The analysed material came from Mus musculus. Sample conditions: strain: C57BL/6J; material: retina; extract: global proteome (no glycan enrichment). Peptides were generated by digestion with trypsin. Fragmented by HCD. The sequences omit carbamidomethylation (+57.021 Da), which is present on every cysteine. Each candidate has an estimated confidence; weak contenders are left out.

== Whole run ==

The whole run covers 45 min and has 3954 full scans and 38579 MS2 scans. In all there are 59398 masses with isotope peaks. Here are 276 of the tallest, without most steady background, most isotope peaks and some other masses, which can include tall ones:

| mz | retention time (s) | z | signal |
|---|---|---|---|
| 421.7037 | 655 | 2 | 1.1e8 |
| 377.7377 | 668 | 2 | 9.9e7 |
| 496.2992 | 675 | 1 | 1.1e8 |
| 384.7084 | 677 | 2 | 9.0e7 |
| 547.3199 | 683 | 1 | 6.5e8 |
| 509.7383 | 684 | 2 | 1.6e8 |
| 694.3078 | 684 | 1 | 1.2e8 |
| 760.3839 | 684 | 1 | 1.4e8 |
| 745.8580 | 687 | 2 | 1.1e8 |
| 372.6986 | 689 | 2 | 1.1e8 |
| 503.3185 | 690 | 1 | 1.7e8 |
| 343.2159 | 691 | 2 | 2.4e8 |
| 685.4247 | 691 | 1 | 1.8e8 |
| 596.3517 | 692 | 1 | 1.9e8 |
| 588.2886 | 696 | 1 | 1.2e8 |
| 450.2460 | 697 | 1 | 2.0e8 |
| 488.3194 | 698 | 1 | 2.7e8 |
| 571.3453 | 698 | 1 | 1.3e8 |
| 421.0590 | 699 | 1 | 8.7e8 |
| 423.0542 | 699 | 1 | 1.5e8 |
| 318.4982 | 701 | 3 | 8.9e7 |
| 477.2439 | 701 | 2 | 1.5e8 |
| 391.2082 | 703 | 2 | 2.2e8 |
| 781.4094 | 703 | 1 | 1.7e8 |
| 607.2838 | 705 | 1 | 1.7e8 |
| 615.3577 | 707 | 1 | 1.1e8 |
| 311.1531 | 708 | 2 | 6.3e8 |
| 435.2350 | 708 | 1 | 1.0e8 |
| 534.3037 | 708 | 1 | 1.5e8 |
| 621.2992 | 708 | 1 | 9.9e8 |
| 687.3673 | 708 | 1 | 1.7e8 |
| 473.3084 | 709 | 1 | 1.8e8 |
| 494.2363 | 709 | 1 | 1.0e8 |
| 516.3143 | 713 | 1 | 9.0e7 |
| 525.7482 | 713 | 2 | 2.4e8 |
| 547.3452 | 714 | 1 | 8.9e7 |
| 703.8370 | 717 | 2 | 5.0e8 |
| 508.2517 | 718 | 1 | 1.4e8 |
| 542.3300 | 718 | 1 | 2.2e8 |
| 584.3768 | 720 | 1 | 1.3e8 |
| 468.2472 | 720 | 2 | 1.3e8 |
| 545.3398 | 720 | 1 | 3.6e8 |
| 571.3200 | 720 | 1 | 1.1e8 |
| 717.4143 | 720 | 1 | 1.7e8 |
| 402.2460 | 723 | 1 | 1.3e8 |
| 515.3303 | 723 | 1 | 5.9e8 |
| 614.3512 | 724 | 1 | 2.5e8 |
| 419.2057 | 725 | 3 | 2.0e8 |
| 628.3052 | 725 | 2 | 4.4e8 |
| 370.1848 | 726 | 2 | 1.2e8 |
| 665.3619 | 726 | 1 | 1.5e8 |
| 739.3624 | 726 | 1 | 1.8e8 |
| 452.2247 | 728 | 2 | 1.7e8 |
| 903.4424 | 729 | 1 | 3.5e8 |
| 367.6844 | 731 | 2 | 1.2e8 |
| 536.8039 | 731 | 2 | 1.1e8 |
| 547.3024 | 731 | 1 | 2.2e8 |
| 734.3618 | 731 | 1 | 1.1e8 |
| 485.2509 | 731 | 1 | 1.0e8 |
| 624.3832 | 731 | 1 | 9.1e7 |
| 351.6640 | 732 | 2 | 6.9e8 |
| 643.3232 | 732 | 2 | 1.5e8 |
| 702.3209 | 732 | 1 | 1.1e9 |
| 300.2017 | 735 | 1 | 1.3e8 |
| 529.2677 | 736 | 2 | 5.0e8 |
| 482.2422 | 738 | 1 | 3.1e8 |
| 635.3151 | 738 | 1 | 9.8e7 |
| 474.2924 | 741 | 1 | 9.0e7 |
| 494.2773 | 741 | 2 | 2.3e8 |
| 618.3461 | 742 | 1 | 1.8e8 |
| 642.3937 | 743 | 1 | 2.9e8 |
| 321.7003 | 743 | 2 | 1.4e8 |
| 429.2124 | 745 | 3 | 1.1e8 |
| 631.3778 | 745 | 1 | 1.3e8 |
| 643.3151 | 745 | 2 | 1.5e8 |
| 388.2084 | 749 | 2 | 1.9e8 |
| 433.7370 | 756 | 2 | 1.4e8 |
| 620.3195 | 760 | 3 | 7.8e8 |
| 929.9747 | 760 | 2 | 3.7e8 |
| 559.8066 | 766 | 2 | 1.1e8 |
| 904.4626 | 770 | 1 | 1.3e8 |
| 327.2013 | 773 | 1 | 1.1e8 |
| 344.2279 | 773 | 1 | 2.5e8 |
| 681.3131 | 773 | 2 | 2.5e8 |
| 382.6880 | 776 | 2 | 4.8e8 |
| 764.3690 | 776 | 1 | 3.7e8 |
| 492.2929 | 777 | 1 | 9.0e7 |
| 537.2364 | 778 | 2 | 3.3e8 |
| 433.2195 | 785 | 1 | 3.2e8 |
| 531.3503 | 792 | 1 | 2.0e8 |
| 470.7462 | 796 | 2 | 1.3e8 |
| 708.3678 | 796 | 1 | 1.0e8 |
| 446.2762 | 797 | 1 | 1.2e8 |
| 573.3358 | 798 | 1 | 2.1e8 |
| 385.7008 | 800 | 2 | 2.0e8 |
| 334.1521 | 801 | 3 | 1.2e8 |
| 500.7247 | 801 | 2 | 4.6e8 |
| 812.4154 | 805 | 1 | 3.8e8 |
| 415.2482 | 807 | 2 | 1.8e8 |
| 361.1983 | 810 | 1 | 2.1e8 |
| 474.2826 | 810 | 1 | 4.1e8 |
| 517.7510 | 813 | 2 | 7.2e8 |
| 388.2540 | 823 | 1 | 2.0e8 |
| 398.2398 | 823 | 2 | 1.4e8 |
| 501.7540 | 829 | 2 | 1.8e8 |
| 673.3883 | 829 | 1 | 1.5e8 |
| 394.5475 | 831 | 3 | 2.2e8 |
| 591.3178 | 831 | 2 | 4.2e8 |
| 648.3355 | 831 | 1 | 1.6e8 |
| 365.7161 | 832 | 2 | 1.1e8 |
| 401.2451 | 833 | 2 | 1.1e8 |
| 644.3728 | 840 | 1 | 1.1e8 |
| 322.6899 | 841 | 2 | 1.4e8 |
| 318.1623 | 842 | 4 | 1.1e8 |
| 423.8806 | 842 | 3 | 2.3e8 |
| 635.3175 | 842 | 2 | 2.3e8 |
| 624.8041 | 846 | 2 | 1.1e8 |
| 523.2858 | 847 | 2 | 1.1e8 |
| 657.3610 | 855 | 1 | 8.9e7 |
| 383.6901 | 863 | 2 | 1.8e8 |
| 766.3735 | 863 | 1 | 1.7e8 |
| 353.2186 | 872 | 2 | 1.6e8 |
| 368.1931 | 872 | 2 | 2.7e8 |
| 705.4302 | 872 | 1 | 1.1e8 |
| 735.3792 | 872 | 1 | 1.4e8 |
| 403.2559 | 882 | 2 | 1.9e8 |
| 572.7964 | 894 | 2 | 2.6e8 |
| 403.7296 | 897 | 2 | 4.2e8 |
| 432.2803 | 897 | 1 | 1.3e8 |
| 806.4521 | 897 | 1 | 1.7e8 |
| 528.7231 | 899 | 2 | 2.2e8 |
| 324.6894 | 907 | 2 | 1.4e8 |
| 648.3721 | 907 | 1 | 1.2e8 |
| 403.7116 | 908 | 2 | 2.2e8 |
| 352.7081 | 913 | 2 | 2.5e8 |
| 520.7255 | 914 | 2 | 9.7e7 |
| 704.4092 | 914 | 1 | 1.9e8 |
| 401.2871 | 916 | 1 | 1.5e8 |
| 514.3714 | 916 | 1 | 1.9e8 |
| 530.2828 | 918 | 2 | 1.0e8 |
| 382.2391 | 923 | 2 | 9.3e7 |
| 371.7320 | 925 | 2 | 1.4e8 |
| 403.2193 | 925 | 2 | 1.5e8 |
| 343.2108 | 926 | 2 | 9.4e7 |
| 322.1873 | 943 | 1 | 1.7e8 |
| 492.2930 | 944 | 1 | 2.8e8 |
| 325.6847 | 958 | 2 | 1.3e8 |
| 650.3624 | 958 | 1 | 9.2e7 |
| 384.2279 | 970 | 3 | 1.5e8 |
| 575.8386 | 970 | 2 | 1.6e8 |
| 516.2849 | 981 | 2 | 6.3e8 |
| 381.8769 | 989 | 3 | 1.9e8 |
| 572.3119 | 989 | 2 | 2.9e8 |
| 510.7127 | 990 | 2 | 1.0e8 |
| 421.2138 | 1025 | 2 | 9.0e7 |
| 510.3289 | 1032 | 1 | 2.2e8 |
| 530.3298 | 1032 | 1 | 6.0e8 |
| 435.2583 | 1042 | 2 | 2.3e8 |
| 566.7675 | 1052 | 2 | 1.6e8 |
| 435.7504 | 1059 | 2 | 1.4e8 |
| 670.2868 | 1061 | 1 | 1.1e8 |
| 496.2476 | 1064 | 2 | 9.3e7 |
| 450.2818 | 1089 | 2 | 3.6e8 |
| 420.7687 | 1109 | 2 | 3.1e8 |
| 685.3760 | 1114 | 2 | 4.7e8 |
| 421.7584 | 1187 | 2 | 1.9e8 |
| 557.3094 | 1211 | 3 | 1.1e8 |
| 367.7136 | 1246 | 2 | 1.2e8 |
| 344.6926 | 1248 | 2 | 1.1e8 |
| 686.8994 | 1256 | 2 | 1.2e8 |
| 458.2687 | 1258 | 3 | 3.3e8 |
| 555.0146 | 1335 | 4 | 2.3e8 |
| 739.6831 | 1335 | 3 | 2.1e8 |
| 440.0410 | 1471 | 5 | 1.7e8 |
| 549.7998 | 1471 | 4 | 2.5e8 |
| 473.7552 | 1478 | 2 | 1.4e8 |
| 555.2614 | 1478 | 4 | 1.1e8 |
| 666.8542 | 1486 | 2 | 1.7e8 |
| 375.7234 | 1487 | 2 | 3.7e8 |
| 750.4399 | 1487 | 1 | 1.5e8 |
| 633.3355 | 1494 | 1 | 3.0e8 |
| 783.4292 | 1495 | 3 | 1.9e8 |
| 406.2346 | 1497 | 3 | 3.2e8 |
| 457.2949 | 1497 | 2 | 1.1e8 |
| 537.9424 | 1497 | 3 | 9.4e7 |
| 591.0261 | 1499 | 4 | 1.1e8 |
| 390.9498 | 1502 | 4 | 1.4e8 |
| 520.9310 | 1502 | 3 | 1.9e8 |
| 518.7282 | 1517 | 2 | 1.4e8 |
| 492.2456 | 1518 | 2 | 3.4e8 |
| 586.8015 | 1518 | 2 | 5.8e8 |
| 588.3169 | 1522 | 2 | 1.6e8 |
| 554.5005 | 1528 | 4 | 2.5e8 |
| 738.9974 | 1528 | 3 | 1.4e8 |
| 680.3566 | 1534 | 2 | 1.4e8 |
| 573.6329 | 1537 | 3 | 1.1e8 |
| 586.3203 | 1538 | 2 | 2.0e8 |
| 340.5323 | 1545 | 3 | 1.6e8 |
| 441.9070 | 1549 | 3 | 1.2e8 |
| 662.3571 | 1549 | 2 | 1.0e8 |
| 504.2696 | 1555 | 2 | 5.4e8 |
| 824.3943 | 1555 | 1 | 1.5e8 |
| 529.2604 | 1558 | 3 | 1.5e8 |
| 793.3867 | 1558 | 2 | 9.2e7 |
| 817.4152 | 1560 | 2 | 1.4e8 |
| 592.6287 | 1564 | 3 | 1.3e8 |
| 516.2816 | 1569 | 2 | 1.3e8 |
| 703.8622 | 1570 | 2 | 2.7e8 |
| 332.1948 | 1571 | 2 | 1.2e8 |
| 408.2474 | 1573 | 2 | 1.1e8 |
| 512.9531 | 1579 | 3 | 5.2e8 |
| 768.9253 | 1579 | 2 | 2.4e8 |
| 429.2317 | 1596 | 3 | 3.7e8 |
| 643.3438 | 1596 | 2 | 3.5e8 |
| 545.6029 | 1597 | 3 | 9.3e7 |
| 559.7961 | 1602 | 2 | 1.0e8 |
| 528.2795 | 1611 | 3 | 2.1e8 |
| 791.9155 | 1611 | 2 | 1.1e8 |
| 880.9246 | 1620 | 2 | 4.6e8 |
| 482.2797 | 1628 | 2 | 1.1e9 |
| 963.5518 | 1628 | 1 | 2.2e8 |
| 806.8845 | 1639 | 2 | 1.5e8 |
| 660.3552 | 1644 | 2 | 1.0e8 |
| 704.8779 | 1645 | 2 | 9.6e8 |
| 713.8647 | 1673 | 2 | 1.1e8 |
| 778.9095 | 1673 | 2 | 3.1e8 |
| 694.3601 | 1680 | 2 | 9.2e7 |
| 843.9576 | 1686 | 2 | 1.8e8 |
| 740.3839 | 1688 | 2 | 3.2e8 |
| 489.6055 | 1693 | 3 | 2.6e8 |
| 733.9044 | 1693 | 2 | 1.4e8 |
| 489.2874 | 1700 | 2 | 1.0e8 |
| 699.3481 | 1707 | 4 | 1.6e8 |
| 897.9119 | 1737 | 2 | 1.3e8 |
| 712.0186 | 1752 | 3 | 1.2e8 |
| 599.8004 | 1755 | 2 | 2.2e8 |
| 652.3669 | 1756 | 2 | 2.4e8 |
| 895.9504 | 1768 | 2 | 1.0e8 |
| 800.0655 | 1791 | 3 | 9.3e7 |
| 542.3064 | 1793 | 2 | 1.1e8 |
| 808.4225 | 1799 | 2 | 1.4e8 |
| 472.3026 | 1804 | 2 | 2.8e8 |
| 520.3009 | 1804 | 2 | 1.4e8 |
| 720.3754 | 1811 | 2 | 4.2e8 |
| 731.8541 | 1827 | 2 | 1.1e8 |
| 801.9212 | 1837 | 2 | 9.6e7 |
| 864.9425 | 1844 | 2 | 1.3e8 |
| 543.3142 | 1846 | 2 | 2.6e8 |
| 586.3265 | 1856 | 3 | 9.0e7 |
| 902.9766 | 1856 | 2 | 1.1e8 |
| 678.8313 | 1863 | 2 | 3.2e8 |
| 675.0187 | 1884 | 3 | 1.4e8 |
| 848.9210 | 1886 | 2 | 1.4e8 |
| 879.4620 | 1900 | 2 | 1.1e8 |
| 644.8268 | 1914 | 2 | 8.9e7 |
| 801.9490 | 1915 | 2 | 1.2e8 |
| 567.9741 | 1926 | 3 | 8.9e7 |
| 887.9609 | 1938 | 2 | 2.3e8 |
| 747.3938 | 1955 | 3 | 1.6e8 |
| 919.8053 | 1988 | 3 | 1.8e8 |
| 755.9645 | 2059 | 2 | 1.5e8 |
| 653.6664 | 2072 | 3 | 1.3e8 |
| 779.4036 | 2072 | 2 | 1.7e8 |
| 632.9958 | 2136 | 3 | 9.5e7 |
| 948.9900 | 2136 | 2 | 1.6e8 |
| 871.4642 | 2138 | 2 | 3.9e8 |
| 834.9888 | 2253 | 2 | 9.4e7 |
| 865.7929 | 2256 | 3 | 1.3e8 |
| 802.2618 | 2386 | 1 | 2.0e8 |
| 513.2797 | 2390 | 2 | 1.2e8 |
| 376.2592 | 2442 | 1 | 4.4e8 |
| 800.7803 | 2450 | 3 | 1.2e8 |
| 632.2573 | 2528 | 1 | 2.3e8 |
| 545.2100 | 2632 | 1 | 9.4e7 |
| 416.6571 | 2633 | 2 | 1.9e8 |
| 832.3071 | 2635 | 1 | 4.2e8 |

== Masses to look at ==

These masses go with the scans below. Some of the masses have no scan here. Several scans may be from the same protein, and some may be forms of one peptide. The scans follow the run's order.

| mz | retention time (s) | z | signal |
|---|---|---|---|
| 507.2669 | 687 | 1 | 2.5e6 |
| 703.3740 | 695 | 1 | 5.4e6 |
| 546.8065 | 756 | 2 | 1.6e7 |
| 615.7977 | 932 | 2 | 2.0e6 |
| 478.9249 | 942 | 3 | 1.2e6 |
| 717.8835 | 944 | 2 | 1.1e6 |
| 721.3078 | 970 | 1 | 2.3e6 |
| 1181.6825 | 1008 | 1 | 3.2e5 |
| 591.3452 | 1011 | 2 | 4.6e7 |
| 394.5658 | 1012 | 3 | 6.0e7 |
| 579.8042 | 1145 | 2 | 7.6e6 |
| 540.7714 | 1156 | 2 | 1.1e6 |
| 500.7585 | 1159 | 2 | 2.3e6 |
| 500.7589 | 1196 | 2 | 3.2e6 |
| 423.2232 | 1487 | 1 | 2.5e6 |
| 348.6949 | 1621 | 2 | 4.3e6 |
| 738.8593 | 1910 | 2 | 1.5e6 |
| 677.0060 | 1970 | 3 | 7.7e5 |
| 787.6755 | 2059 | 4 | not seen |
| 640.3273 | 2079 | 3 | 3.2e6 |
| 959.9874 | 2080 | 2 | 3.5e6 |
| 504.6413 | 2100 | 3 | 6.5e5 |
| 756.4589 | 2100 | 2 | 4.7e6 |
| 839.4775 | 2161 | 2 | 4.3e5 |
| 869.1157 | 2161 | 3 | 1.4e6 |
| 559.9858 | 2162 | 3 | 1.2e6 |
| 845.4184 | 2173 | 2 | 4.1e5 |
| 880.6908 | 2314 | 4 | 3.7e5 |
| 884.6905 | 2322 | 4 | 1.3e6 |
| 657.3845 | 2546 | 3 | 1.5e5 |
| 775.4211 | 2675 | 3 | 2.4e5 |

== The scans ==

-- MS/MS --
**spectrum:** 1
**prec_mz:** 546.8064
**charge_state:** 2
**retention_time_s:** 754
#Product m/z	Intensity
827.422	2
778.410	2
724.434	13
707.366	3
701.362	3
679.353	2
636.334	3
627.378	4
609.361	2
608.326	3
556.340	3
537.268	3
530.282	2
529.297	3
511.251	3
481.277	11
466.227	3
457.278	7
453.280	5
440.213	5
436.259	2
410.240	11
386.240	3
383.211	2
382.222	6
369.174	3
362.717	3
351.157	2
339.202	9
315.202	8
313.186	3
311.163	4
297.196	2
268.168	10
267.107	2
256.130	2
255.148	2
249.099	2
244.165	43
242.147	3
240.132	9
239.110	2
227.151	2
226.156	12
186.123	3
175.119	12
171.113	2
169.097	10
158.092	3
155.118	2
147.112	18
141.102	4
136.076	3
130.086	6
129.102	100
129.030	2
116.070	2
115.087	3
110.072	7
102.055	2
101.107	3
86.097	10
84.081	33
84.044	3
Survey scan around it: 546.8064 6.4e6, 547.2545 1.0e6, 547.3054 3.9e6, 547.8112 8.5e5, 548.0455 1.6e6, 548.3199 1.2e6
What each peak is: 147.112 is y1, 244.165 is y2, 315.202 is y3, 386.240 is y4, 457.278 is y5, 556.340 is y6, 627.378 is y7, 724.434 is y8, 362.717 is y8^2, 369.174 is b3, 466.227 is b4, 537.268 is b5, 636.334 is b6, 707.366 is b7, 778.410 is b8, 129.102 is y1-18, 130.086 is y1-17, 226.156 is y2-18, 84.044 is a1, 240.132 is internal AAP, 313.186 is internal AVAA, 339.202 is internal PAVA, 410.240 is internal PAVAA, 481.277 is internal PAVAAA, 84.081 is immonium K-17, 101.107 is immonium K, 102.055 is immonium E
Assignment: (-18.01)-EEKPAVAAAPK
Conf.: leaning
Other candidates: none in contention

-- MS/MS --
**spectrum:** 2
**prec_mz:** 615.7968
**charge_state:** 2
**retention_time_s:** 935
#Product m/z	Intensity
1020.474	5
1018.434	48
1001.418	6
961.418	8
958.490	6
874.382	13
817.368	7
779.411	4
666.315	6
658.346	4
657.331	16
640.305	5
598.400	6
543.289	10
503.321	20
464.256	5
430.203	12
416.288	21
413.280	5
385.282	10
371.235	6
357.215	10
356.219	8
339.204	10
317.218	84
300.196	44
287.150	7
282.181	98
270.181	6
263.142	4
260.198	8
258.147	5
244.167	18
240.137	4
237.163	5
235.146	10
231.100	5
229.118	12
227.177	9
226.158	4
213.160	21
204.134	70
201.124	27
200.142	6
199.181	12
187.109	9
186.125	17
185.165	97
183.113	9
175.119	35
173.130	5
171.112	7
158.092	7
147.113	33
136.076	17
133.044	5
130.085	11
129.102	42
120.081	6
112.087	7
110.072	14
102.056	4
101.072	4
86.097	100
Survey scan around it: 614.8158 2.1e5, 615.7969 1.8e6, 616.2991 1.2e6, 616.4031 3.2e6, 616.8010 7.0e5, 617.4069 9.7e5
What each peak is: 175.119 is y1, 430.203 is y4, 543.289 is y5, 657.331 is y6, 817.368 is y7, 874.382 is y8, 961.418 is y9, 1018.434 is y10, 213.160 is b2, 270.181 is b3, 357.215 is b4, 158.092 is y1-17, 640.305 is y6-17, 1001.418 is y10-17, 339.204 is b4-18, 185.165 is a2, 86.097 is immonium L/I, 112.087 is immonium R-17, 133.044 is immonium C(cam)
Assignment: VIGSGCNLD(-18.01)SAR
Conf.: leaning
Other candidates: VIGSGCNLDS(-18.01)AR (doubtful)

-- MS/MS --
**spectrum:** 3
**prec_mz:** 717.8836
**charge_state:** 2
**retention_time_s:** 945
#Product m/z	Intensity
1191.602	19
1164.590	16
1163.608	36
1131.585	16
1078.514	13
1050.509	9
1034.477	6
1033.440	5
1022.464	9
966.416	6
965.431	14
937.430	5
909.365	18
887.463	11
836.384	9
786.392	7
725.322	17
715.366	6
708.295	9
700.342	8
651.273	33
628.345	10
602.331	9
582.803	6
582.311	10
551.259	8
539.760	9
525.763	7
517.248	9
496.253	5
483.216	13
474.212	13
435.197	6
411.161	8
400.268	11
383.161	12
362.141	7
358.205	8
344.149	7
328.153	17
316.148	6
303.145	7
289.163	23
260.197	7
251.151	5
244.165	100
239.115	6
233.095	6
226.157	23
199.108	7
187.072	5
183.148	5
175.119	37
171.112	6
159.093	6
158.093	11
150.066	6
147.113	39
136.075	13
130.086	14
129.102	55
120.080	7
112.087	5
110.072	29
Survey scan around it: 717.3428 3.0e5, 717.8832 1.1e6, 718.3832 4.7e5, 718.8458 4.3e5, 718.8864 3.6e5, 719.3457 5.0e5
What each peak is: 147.113 is y1, 244.165 is y2, 435.197 is b3, 651.273 is b5, 708.295 is b6, 836.384 is b7, 965.431 is b8, 483.216 is b8^2, 1078.514 is b9, 539.760 is b9^2, 1191.602 is b10, 129.102 is y1-18, 130.086 is y1-17, 226.157 is y2-18, 303.145 is b2-17, 474.212 is b8-18^2, 937.430 is a8, 1163.608 is a10, 112.087 is immonium R-17, 136.075 is immonium Y
Assignment: YRDTDGKELLPK
Conf.: confident
Other candidates: none in contention

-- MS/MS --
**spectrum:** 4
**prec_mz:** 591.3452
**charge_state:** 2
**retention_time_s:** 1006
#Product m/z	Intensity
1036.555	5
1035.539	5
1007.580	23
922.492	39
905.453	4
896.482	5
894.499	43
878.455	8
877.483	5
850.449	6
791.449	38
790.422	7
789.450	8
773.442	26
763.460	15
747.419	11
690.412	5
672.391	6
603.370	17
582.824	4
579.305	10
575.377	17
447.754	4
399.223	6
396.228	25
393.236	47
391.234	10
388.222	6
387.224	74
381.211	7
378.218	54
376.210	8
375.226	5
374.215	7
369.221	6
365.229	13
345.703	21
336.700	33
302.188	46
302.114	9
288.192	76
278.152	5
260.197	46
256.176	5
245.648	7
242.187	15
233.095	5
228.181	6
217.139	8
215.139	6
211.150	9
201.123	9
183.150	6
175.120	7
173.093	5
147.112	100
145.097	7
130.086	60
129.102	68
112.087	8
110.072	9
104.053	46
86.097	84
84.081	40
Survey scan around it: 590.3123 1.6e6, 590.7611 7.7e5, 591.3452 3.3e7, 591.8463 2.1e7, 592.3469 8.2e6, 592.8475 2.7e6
What each peak is: 147.112 is y1, 260.197 is y2, 391.234 is y3, 789.450 is y7, 256.176 is b2, 393.236 is b3, 603.370 is b5, 302.188 is b5^2, 690.412 is b6, 345.703 is b6^2, 791.449 is b7, 396.228 is b7^2, 922.492 is b8, 129.102 is y1-18, 130.086 is y1-17, 242.187 is y2-18, 374.215 is y3-17, 1007.580 is y9-18, 375.226 is b3-18, 376.210 is b3-17, 672.391 is b6-18, 336.700 is b6-18^2, 773.442 is b7-18, 387.224 is b7-18^2, 905.453 is b8-17, 228.181 is a2, 575.377 is a5, 894.499 is a8, 582.824 is p-17^2, 201.123 is internal IS, 233.095 is internal TM, 399.223 is internal PIST, 84.081 is immonium K-17, 86.097 is immonium L/I, 104.053 is immonium M, 110.072 is immonium H, 112.087 is immonium R-17
Assignment: RVHPISTMIK
Conf.: confident
Other candidates: none in contention

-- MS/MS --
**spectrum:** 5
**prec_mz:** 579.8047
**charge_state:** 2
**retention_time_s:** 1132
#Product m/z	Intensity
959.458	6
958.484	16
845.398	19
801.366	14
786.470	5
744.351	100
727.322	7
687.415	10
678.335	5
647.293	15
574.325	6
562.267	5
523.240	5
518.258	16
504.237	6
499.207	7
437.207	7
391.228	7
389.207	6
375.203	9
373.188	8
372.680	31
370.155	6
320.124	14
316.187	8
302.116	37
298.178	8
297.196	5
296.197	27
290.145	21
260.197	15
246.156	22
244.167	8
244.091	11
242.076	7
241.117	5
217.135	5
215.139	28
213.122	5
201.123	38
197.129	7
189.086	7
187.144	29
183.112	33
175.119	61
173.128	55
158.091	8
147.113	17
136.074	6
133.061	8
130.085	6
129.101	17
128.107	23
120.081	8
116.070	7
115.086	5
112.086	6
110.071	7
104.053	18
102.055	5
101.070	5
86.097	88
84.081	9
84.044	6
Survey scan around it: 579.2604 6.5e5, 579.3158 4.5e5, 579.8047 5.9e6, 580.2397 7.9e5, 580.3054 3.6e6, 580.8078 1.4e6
What each peak is: 175.119 is y1, 246.156 is y2, 375.203 is y3, 518.258 is y4, 647.293 is y5, 744.351 is y6, 372.680 is y6^2, 845.398 is y7, 958.484 is y8, 201.123 is b2, 158.091 is y1-17, 727.322 is y6-17, 183.112 is b2-18, 296.197 is b3-18, 173.128 is a2, 187.144 is internal TL-28, 197.129 is internal TL-18, 215.139 is internal TL, 298.178 is internal TLT-18, 316.187 is internal TLT, 84.044 is immonium E-18, 86.097 is immonium L/I, 102.055 is immonium E, 112.086 is immonium R-17
Assignment: VTLTPEE(+14.02)EAR
Conf.: tentative
Other candidates: VTLTPEEE(+14.02)AR (doubtful); VTLTPE(+14.02)EEAR (doubtful)

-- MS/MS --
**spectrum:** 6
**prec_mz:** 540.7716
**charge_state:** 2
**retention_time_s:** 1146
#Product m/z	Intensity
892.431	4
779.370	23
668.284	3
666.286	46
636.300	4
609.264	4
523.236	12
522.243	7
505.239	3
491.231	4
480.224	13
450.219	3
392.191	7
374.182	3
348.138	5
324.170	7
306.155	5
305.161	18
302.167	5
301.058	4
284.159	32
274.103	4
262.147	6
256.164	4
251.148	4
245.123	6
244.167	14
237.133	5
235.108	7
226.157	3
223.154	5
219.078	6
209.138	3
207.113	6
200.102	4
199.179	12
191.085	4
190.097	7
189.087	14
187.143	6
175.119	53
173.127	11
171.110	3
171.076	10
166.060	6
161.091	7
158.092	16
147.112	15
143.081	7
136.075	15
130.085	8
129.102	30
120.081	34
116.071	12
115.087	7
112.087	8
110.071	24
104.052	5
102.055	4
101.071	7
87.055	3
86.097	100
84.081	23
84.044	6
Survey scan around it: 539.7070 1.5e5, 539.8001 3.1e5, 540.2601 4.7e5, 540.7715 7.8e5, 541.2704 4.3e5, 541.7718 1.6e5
What each peak is: 175.119 is y1, 262.147 is y2, 480.224 is y4, 609.264 is y5, 666.286 is y6, 779.370 is y7, 189.087 is b2, 302.167 is b3, 158.092 is y1-17, 245.123 is y2-17, 171.076 is b2-18, 284.159 is b3-18, 161.091 is a2, 191.085 is internal SM-28, 219.078 is internal SM, 274.103 is internal GES, 84.044 is immonium E-18, 86.097 is immonium L/I, 102.055 is immonium E, 104.052 is immonium M, 112.087 is immonium R-17
Assignment: STIIGESMSR
Conf.: confident
Other candidates: none in contention

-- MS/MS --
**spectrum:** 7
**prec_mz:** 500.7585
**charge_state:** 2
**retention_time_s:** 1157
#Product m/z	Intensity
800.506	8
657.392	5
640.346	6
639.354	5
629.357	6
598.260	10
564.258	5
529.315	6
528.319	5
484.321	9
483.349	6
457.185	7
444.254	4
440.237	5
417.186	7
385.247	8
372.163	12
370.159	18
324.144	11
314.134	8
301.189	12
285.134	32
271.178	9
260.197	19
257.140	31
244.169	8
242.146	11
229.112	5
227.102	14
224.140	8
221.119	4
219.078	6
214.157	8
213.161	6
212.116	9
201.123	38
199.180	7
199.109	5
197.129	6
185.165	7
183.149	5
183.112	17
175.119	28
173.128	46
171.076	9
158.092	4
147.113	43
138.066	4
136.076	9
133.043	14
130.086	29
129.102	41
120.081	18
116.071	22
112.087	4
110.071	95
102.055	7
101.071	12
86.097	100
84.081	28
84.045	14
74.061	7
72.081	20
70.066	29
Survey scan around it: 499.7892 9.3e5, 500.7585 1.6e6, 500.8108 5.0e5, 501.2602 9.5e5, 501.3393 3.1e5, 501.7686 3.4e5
What each peak is: 147.113 is y1, 260.197 is y2, 629.357 is y5, 285.134 is b2, 372.163 is b3, 598.260 is b5, 129.102 is y1-18, 130.086 is y1-17, 385.247 is y3-18, 257.140 is a2, 199.109 is internal PE-28, 227.102 is internal PE, 314.134 is internal SPE, 370.159 is internal PEE(+14.02), 70.066 is immonium P, 84.045 is immonium E-18, 84.081 is immonium K-17, 86.097 is immonium L/I, 102.055 is immonium E, 110.071 is immonium H, 120.081 is immonium F
Assignment: HFSPEE(+14.02)LK
Conf.: fairly confident
Other candidates: none in contention

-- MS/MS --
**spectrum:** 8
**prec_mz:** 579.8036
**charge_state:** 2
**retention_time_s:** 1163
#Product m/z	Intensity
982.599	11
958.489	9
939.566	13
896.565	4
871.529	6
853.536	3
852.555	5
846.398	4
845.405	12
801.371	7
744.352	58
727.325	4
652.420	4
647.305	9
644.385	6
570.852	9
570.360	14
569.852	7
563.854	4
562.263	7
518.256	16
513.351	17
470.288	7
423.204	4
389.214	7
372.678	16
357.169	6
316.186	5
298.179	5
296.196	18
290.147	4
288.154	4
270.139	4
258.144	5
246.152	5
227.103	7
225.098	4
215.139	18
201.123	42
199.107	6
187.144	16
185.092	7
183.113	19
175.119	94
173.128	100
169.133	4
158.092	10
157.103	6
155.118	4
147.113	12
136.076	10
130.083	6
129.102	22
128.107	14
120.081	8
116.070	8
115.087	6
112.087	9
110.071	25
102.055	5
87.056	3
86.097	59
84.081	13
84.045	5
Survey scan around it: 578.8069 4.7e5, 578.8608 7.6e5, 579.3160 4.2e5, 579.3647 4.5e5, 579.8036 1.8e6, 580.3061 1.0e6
What each peak is: 175.119 is y1, 389.214 is y3, 518.256 is y4, 647.305 is y5, 744.352 is y6, 372.678 is y6^2, 845.405 is y7, 423.204 is y7^2, 958.489 is y8, 201.123 is b2, 158.092 is y1-17, 727.325 is y6-17, 183.113 is b2-18, 296.196 is b3-18, 173.128 is a2, 187.144 is internal TL-28, 199.107 is internal TP, 215.139 is internal TL, 227.103 is internal PE, 316.186 is internal TLT, 84.045 is immonium E-18, 86.097 is immonium L/I, 102.055 is immonium E, 112.087 is immonium R-17
Assignment: VTLTPEEE(+14.02)AR
Conf.: fairly confident
Other candidates: none in contention

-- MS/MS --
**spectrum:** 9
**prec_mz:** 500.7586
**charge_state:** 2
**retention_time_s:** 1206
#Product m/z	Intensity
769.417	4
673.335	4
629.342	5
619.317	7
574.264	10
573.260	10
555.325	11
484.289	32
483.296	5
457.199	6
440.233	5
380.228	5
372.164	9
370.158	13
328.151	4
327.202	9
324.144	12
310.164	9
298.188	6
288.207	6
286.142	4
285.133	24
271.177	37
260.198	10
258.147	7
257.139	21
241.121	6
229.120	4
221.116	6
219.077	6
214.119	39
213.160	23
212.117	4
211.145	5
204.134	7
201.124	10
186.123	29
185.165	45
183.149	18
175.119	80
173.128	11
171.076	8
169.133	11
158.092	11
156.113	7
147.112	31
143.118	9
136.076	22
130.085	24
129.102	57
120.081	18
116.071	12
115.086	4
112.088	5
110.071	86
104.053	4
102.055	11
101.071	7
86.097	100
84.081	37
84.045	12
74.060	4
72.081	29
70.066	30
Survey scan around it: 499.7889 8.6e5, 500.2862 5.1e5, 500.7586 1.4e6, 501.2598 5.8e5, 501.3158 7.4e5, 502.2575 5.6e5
What each peak is: 147.112 is y1, 260.198 is y2, 629.342 is y5, 285.133 is b2, 372.164 is b3, 129.102 is y1-18, 130.085 is y1-17, 257.139 is a2, 370.158 is internal PEE(+14.02), 70.066 is immonium P, 84.045 is immonium E-18, 84.081 is immonium K-17, 86.097 is immonium L/I, 102.055 is immonium E, 110.071 is immonium H, 120.081 is immonium F
Assignment: HFSPEE(+14.02)LK
Conf.: doubtful
Other candidates: HFSPE(+14.02)ELK (doubtful)

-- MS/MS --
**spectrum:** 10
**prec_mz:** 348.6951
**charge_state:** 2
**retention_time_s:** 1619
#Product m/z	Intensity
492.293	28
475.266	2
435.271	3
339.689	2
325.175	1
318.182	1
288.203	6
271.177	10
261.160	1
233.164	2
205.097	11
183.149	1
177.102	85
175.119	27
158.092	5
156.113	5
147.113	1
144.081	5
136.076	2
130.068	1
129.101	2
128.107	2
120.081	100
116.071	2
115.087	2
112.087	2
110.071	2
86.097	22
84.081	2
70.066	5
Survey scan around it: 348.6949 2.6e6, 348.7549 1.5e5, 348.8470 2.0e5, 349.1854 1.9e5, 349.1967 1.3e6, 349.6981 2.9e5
What each peak is: none
Assignment: not identified

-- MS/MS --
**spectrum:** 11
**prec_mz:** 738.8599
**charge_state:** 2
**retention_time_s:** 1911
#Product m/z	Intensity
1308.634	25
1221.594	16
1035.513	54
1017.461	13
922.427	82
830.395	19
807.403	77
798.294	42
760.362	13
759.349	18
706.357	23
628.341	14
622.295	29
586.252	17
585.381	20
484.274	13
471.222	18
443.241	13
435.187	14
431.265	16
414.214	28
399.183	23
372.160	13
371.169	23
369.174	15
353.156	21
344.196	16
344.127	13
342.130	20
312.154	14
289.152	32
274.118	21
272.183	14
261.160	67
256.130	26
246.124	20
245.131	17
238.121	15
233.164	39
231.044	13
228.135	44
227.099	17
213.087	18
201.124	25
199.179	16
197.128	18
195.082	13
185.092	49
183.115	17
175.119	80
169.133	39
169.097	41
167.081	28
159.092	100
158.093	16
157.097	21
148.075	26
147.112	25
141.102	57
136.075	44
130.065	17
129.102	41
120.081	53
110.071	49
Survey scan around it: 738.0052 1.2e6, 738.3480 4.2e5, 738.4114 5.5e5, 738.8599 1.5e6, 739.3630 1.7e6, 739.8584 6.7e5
What each peak is: 175.119 is y1, 706.357 is y6, 807.403 is y7, 922.427 is y8, 1035.513 is y9, 1221.594 is y10, 1308.634 is y11, 169.097 is b2, 256.130 is b3, 158.093 is y1-17, 238.121 is b3-18, 141.102 is a2, 228.135 is a3, 371.169 is internal PSW, 159.092 is immonium W
Assignment: APSWIDTGLSE(+14.02)MR
Conf.: fairly confident
Other candidates: none in contention

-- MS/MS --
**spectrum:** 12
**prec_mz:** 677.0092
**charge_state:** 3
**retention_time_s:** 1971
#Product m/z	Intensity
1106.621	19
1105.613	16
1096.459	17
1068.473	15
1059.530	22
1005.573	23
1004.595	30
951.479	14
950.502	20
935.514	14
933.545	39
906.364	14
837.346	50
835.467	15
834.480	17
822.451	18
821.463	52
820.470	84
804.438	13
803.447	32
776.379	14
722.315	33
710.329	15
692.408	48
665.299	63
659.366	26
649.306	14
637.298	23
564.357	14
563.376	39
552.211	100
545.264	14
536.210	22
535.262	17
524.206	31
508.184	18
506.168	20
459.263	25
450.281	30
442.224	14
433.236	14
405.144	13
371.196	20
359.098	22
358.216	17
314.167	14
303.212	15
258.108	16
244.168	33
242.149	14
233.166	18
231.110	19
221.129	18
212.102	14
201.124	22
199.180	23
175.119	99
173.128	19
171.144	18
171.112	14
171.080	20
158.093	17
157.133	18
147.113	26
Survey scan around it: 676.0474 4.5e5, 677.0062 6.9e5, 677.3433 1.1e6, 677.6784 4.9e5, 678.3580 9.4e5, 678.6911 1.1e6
What each peak is: 175.119 is y1, 303.212 is y2, 450.281 is y3, 563.376 is y4, 692.408 is y5, 820.470 is y6, 933.545 is y7, 1004.595 is y8, 837.346 is b8, 1096.459 is b11, 158.093 is y1-17, 803.447 is y6-17, 258.108 is b3-64, 405.144 is b4-18, 552.211 is b5-18, 665.299 is b6-18, 722.315 is b7-18, 906.364 is b9-18, 171.112 is internal IG, 242.149 is internal IQ
Assignment: M(+15.99)SSTFIGN(-17.03)STAIQELFKR
Conf.: leaning
Other candidates: none in contention

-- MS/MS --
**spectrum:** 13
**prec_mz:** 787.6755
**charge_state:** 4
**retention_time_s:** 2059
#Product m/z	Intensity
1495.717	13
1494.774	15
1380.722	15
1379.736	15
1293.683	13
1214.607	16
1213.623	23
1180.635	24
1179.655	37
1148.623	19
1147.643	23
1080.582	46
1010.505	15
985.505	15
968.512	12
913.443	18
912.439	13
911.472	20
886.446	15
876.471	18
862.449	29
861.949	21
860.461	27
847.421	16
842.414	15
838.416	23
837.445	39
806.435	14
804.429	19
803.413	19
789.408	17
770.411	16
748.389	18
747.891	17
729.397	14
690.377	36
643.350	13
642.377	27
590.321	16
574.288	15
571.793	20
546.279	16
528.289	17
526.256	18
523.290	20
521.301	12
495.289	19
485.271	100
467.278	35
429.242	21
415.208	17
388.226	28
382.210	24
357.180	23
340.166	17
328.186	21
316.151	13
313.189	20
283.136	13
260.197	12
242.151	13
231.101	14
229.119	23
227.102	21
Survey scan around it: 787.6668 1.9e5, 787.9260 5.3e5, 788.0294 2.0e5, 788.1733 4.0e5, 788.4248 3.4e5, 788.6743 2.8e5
What each peak is: 388.226 is y4, 485.271 is y5, 837.445 is y9, 1080.582 is y11, 1179.655 is y12, 590.321 is y12^2, 1379.736 is y14, 690.377 is y14^2, 1494.774 is y15, 747.891 is y15^2, 804.429 is y16^2, 861.949 is y17^2, 911.472 is y18^2, 803.413 is b7, 860.461 is b8, 571.793 is b11^2, 1213.623 is b12, 1380.722 is b27^2, 526.256 is b5-17, 283.136 is internal PNA, 316.151 is internal LDS, 328.186 is internal LVD, 382.210 is internal LGPN, 574.288 is internal PESFL, 748.389 is y15^2 M+1, 862.449 is y17^2 M+1
Assignment: KTPESFLGPNAALVDLDSLVSRPGPTPPGSK
Conf.: fairly confident
Other candidates: none in contention

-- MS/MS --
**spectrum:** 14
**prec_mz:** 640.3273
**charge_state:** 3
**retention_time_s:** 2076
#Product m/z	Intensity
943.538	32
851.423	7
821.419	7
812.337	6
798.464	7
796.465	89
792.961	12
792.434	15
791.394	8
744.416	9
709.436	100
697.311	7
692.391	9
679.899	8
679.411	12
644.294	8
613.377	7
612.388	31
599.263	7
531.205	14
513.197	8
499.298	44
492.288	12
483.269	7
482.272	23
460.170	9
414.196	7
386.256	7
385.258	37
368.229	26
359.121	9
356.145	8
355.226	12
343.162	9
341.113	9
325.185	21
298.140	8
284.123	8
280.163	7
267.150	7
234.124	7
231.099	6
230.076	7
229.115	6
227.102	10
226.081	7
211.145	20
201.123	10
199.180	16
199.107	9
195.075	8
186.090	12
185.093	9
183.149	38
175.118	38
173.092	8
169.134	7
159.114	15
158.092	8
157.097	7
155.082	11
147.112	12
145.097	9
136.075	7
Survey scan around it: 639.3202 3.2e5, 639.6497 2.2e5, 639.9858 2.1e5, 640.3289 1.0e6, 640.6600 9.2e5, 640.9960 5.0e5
What each peak is: 175.118 is y1, 385.258 is y3, 499.298 is y4, 612.388 is y5, 709.436 is y6, 355.226 is y6^2, 796.465 is y7, 943.538 is y8, 173.092 is b2, 531.205 is b5, 644.294 is b6, 158.092 is y1-17, 368.229 is y3-17, 482.272 is y4-17, 155.082 is b2-18, 284.123 is b3-18, 513.197 is b5-18, 697.311 is b7-18, 812.337 is b8-17, 145.097 is a2, 157.097 is internal SP-28, 183.149 is internal PL-28, 185.093 is internal SP, 186.090 is internal AN, 211.145 is internal PL, 230.076 is internal ND, 231.099 is internal TE, 325.185 is internal PLN, 343.162 is internal NDI, 359.121 is internal END, 414.196 is internal NDIA, 460.170 is internal TEND
Assignment: ATENDIANFFSPLNPIR
Conf.: confident
Other candidates: none in contention

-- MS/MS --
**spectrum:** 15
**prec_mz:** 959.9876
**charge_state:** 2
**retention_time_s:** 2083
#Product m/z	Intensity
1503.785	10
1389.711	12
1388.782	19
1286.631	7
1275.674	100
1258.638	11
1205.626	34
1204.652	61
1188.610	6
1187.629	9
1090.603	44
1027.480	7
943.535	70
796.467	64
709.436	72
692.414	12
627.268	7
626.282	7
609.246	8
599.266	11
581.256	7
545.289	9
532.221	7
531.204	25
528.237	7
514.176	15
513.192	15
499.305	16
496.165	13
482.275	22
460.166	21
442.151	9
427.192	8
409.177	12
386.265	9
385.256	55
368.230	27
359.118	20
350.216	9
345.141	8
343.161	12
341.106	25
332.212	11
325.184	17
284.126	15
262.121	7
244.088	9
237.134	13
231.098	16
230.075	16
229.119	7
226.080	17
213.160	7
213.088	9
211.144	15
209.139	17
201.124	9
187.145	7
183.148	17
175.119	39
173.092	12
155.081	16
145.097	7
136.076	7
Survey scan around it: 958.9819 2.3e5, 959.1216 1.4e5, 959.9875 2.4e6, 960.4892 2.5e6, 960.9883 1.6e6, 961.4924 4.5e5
The same neutral mass as scan 14, in a different charge state and at about the same time. Shared peaks include that scan's b2, b5, y1, y3, y6, y7 and y8.
What each peak is: 175.119 is y1, 385.256 is y3, 709.436 is y6, 796.467 is y7, 943.535 is y8, 1090.603 is y9, 1204.652 is y10, 1275.674 is y11, 1503.785 is y13, 173.092 is b2, 531.204 is b5, 368.230 is y3-17, 482.275 is y4-17, 692.414 is y6-17, 1187.629 is y10-17, 155.081 is b2-18, 284.126 is b3-18, 513.192 is b5-18, 514.176 is b5-17, 626.282 is b6-18, 627.268 is b6-17, 145.097 is a2, 183.148 is internal PL-28, 201.124 is internal DI-28, 211.144 is internal PL, 213.088 is internal TE-18, 229.119 is internal DI, 231.098 is internal TE, 262.121 is internal NF, 325.184 is internal PLN, 343.161 is internal NDI, 345.141 is internal TEN, 359.118 is internal END, 460.166 is internal TEND
Assignment: ATENDIANFFSPLNPIR
Conf.: confident
Other candidates: none in contention

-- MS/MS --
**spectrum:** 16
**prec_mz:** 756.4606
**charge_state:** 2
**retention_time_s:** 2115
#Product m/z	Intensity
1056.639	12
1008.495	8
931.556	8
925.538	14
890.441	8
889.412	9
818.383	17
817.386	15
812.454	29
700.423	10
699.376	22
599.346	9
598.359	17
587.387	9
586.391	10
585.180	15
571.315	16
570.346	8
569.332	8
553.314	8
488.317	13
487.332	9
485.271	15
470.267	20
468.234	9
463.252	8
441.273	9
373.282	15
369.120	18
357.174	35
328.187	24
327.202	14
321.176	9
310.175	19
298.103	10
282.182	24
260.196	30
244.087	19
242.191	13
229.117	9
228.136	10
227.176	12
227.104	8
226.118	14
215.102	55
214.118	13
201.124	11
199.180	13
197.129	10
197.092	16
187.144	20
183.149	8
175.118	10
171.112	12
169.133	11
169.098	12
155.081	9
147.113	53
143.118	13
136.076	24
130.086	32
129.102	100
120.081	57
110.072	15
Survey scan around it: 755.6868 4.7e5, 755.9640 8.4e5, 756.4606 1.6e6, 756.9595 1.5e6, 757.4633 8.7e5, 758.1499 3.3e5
What each peak is: 147.113 is y1, 260.196 is y2, 373.282 is y3, 488.317 is y4, 587.387 is y5, 1056.639 is y9, 215.102 is b2, 328.187 is b3, 571.315 is b5, 699.376 is b6, 812.454 is b7, 925.538 is b8, 129.102 is y1-18, 130.086 is y1-17, 570.346 is y5-17, 197.092 is b2-18, 310.175 is b3-18, 441.273 is internal LIVD, 485.271 is internal LKDQ
Assignment: (+42.01)-ATLKDQLIVDLLK
Conf.: fairly confident
Other candidates: none in contention

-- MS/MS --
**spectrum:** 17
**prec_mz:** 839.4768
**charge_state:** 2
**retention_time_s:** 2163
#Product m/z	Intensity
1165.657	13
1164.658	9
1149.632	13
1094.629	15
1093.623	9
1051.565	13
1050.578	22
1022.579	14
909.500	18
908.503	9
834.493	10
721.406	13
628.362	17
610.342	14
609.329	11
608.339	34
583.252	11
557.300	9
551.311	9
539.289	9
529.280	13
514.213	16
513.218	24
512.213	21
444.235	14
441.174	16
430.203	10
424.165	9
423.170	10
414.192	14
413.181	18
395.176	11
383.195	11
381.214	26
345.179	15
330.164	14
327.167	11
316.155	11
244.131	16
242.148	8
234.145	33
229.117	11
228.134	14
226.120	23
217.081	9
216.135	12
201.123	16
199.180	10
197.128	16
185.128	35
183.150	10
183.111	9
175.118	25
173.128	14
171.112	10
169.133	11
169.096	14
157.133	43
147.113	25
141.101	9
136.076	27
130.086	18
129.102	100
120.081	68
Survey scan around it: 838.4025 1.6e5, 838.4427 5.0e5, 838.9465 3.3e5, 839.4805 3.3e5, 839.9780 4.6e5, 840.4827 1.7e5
What each peak is: 147.113 is y1, 234.145 is y2, 381.214 is y3, 551.311 is y5, 608.339 is y6, 834.493 is y8, 1050.578 is y10, 1149.632 is y11, 185.128 is b2, 628.362 is b6, 129.102 is y1-18, 130.086 is y1-17, 216.135 is y2-18, 383.195 is b4-18, 157.133 is a2, 228.134 is internal LGG, 330.164 is internal LTD, 120.081 is immonium F
Assignment: ALTDKVTDLLGGLFSK
Conf.: confident
Other candidates: none in contention

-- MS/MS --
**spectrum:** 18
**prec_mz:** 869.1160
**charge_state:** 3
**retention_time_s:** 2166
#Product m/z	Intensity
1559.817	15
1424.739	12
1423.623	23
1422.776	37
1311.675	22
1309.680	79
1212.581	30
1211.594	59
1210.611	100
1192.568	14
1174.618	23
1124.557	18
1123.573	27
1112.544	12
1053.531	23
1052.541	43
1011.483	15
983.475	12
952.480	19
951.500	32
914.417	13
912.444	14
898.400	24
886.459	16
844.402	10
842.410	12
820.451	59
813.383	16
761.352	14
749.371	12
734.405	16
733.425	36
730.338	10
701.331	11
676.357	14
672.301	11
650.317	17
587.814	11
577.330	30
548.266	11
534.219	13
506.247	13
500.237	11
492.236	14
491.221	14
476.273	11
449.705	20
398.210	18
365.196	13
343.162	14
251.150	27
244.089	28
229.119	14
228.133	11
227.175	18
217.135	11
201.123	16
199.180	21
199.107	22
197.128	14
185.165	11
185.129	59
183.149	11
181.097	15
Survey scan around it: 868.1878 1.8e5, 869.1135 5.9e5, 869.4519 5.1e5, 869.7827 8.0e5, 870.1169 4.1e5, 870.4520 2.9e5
What each peak is: 577.330 is y5, 733.425 is y7, 820.451 is y8, 951.500 is y9, 1052.541 is y10, 1123.573 is y11, 1210.611 is y12, 1309.680 is y13, 1422.776 is y14, 1559.817 is y15, 185.129 is b2, 343.162 is internal DLN, 365.196 is internal LNH, 534.219 is internal PTYGD
Assignment: LATPTYGDLNHLVSATMSGVTTSLR
Conf.: fairly confident
Other candidates: none in contention

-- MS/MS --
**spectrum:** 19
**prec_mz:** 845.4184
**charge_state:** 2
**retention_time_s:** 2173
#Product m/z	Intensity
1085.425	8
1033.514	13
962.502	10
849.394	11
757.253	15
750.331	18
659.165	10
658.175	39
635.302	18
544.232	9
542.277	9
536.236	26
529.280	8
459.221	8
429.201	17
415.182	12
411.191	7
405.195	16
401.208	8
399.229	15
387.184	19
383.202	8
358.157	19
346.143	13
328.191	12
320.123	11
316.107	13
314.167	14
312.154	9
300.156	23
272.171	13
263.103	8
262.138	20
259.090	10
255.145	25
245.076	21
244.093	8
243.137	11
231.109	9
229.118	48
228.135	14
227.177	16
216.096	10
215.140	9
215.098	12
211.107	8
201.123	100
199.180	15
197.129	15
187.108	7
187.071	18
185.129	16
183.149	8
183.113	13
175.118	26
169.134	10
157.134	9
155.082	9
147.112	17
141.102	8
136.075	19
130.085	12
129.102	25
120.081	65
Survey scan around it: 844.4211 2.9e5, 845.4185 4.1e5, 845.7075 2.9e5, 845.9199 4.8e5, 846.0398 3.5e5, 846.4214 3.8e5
What each peak is: 147.112 is y1, 262.138 is y2, 405.195 is y3, 536.236 is y4, 635.302 is y5, 750.331 is y6, 849.394 is y7, 962.502 is y8, 1033.514 is y9, 229.118 is b2, 300.156 is b3, 415.182 is b4, 544.232 is b5, 129.102 is y1-18, 130.085 is y1-17, 387.184 is y3-18, 211.107 is b2-18, 201.123 is a2, 346.143 is internal DVM, 358.157 is internal DEL
Assignment: DLADELALVDVME(+14.02)DK
Conf.: fairly confident
Other candidates: none in contention

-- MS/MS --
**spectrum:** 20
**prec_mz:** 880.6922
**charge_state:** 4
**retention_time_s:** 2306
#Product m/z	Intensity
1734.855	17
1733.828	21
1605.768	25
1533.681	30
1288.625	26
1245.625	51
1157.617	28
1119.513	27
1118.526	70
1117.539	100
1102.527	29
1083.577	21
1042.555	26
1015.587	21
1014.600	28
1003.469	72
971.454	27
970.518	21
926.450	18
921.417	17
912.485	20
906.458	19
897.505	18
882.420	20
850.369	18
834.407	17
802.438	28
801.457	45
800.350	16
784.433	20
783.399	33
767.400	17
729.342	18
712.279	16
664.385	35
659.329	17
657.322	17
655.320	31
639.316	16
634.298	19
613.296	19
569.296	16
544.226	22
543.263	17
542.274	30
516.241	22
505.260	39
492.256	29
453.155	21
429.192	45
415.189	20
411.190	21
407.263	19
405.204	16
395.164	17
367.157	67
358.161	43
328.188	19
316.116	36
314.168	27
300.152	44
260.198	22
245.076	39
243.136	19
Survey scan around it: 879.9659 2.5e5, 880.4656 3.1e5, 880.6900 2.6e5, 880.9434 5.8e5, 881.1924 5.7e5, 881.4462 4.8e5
Compared with scan 19, the neutral mass is about 1829.92 Da heavier. Shared peaks include scan 19's b3, b4 and b5.
What each peak is: 260.198 is y2, 407.263 is y3, 801.457 is y7, 1157.617 is y10, 1605.768 is y14, 300.152 is b3, 415.189 is b4, 544.226 is b5, 657.322 is b6, 784.433 is y7-17, 912.485 is y8-17
Assignment: DLADELALVDVM(+15.99)EDKLKGEMMDLQHGSLFLK
Conf.: leaning
Other candidates: DLADELALVDVMEDKLKGEMM(+15.99)DLQHGSLFLK (doubtful); DLADELALVDVMEDKLKGEM(+15.99)MDLQHGSLFLK (doubtful)

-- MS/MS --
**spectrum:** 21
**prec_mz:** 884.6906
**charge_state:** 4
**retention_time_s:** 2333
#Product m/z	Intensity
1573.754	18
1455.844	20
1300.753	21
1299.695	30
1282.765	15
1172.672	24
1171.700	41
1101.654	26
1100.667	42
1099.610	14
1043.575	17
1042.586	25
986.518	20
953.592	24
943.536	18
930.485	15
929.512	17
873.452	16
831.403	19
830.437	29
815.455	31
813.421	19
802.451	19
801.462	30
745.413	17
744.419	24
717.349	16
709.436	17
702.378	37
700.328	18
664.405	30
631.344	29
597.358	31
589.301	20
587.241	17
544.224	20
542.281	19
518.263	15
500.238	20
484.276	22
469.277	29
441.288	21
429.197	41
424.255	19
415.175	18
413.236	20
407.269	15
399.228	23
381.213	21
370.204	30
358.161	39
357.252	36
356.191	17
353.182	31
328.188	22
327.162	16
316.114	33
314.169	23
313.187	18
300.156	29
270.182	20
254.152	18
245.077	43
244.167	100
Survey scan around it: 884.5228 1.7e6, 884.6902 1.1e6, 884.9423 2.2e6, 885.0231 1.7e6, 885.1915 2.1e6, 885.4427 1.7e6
What each peak is: 407.269 is y3, 664.405 is y6, 801.462 is y7, 929.512 is y8, 1042.586 is y9, 300.156 is b3, 415.175 is b4, 544.224 is b5, 986.518 is b18^2
Assignment: DLADELALVDVM(+15.99)EDKLKGEMM(+15.99)DLQHGSLFLK
Conf.: doubtful
Other candidates: DLADELALVDVMEDKLKGEM(+15.99)M(+15.99)DLQHGSLFLK (doubtful); DLADELALVDVM(+15.99)EDKLKGEM(+15.99)MDLQHGSLFLK (doubtful)

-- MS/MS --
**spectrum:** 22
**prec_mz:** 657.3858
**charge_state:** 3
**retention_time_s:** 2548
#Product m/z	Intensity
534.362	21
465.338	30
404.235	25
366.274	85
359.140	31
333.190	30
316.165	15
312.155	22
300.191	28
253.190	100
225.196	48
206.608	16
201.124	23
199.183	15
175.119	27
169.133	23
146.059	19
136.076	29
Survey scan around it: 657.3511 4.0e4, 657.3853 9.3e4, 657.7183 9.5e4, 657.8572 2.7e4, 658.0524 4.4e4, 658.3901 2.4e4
What each peak is: 333.190 is y2, 404.235 is y3, 253.190 is b2, 366.274 is b3, 465.338 is b4, 316.165 is y2-17, 534.362 is b5-18, 225.196 is a2, 300.191 is internal IVS, 312.155 is internal PVD, 136.076 is immonium Y
Assignment: (+26.02)-LLIVSNPVDILTYVAWK
Conf.: tentative
Other candidates: none in contention

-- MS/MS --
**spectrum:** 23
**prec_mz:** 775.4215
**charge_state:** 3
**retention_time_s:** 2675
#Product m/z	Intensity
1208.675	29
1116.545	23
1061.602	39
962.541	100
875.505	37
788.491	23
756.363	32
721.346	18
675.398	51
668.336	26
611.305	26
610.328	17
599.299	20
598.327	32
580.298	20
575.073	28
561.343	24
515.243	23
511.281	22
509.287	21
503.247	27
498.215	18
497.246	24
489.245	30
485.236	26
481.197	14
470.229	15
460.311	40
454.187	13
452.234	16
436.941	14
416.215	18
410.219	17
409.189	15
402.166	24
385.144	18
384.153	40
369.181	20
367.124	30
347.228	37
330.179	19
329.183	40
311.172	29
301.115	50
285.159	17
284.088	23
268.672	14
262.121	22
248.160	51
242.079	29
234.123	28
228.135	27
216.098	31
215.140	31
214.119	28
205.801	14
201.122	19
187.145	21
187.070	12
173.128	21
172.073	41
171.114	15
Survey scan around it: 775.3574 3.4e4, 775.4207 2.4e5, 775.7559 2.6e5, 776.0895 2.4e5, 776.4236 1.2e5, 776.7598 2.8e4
What each peak is: 248.160 is y2, 347.228 is y3, 460.311 is y4, 675.398 is y6, 788.491 is y7, 875.505 is y8, 962.541 is y9, 1061.602 is y10, 1208.675 is y11, 172.073 is b2, 301.115 is b3, 402.166 is b4, 515.243 is b5, 284.088 is b3-17, 384.153 is b4-18, 498.215 is b5-17, 610.328 is b6-18, 611.305 is b6-17, 668.336 is b7-17, 171.114 is internal LG, 173.128 is internal SI-28, 187.070 is internal GE, 187.145 is internal TL-28, 201.122 is internal SI, 214.119 is internal VN, 215.140 is internal TL, 216.098 is internal NT, 228.135 is internal IN, 311.172 is internal INT-18, 329.183 is internal INT, 416.215 is internal SINT
Assignment: NGETLLGAVNFFVSSINTLVTK
Conf.: confident
Other candidates: none in contention

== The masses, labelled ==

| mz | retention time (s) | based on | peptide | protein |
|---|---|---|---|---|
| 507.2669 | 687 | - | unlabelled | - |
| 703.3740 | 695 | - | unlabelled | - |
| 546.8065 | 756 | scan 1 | (-18.01)-EEKPAVAAAPK (uncertain) | Cryab, if the peptide is right |
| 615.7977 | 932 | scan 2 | VIGSGCNLD(-18.01)SAR (site uncertain) | Ldha (or a close relative) |
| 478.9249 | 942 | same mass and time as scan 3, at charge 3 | YRDTDGKELLPK | Pgd |
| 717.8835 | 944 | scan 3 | YRDTDGKELLPK | Pgd |
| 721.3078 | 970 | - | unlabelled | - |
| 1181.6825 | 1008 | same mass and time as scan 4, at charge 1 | RVHPISTMIK | Ldha |
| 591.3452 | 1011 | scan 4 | RVHPISTMIK | Ldha |
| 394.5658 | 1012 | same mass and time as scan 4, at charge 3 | RVHPISTMIK | Ldha |
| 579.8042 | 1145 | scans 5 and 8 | VTLTPEEE(+14.02)AR | Ldha |
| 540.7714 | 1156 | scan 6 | STIIGESMSR | Rars1 |
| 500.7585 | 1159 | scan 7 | HFSPEE(+14.02)LK | Cryab |
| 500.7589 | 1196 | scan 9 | HFSPEE(+14.02)LK (only a guess) | Cryab, if the peptide is right |
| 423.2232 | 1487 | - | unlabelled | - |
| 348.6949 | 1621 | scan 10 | unlabelled | - |
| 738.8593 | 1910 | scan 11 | APSWIDTGLSE(+14.02)MR | Cryab |
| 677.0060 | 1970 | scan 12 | M(+15.99)SSTFIGN(-17.03)STAIQELFKR (uncertain) | Tubb3, if the peptide is right |
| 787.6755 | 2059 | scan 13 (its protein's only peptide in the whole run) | KTPESFLGPNAALVDLDSLVSRPGPTPPGSK | Epn1 (rests on one peptide) |
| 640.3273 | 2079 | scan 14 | ATENDIANFFSPLNPIR | Hnrnph3 |
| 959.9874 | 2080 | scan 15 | ATENDIANFFSPLNPIR | Hnrnph3 |
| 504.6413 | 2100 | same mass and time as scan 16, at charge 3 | (+42.01)-ATLKDQLIVDLLK | Ldha (or a close relative) |
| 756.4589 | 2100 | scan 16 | (+42.01)-ATLKDQLIVDLLK | Ldha (or a close relative) |
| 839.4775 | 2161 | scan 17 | ALTDKVTDLLGGLFSK | Timm44 |
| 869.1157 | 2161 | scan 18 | LATPTYGDLNHLVSATMSGVTTSLR | Tubb3 |
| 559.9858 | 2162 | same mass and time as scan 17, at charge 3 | ALTDKVTDLLGGLFSK | Timm44 |
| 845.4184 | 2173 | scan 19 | DLADELALVDVME(+14.02)DK | Ldha |
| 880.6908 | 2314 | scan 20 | DLADELALVDVM(+15.99)EDKLKGEMMDLQHGSLFLK (site uncertain) | Ldha |
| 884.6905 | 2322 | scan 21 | DLADELALVDVM(+15.99)EDKLKGEMM(+15.99)DLQHGSLFLK (site uncertain) | Ldha |
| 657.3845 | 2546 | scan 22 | (+26.02)-LLIVSNPVDILTYVAWK (only a guess) | Ldha, if the peptide is right |
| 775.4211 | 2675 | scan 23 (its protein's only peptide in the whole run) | NGETLLGAVNFFVSSINTLVTK | Arfip2 (rests on one peptide) |

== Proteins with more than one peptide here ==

- Scans 2, 4, 5, 8, 16, 19, 20 and 21: 6 peptides of L-lactate dehydrogenase A chain (Ldha, P06151). These scans cover residues 2-14, 43-73, 158-169, 269-278 and 306-315 of its 332 residues. 2 of the peptides could also come from a close relative. Scan 22 may belong here too.
- Scans 7 and 11: 2 peptides of Alpha-crystallin B chain (Cryab, P23927). These scans cover residues 57-69 and 83-90 of its 175 residues. Scans 1 and 9 may belong here too.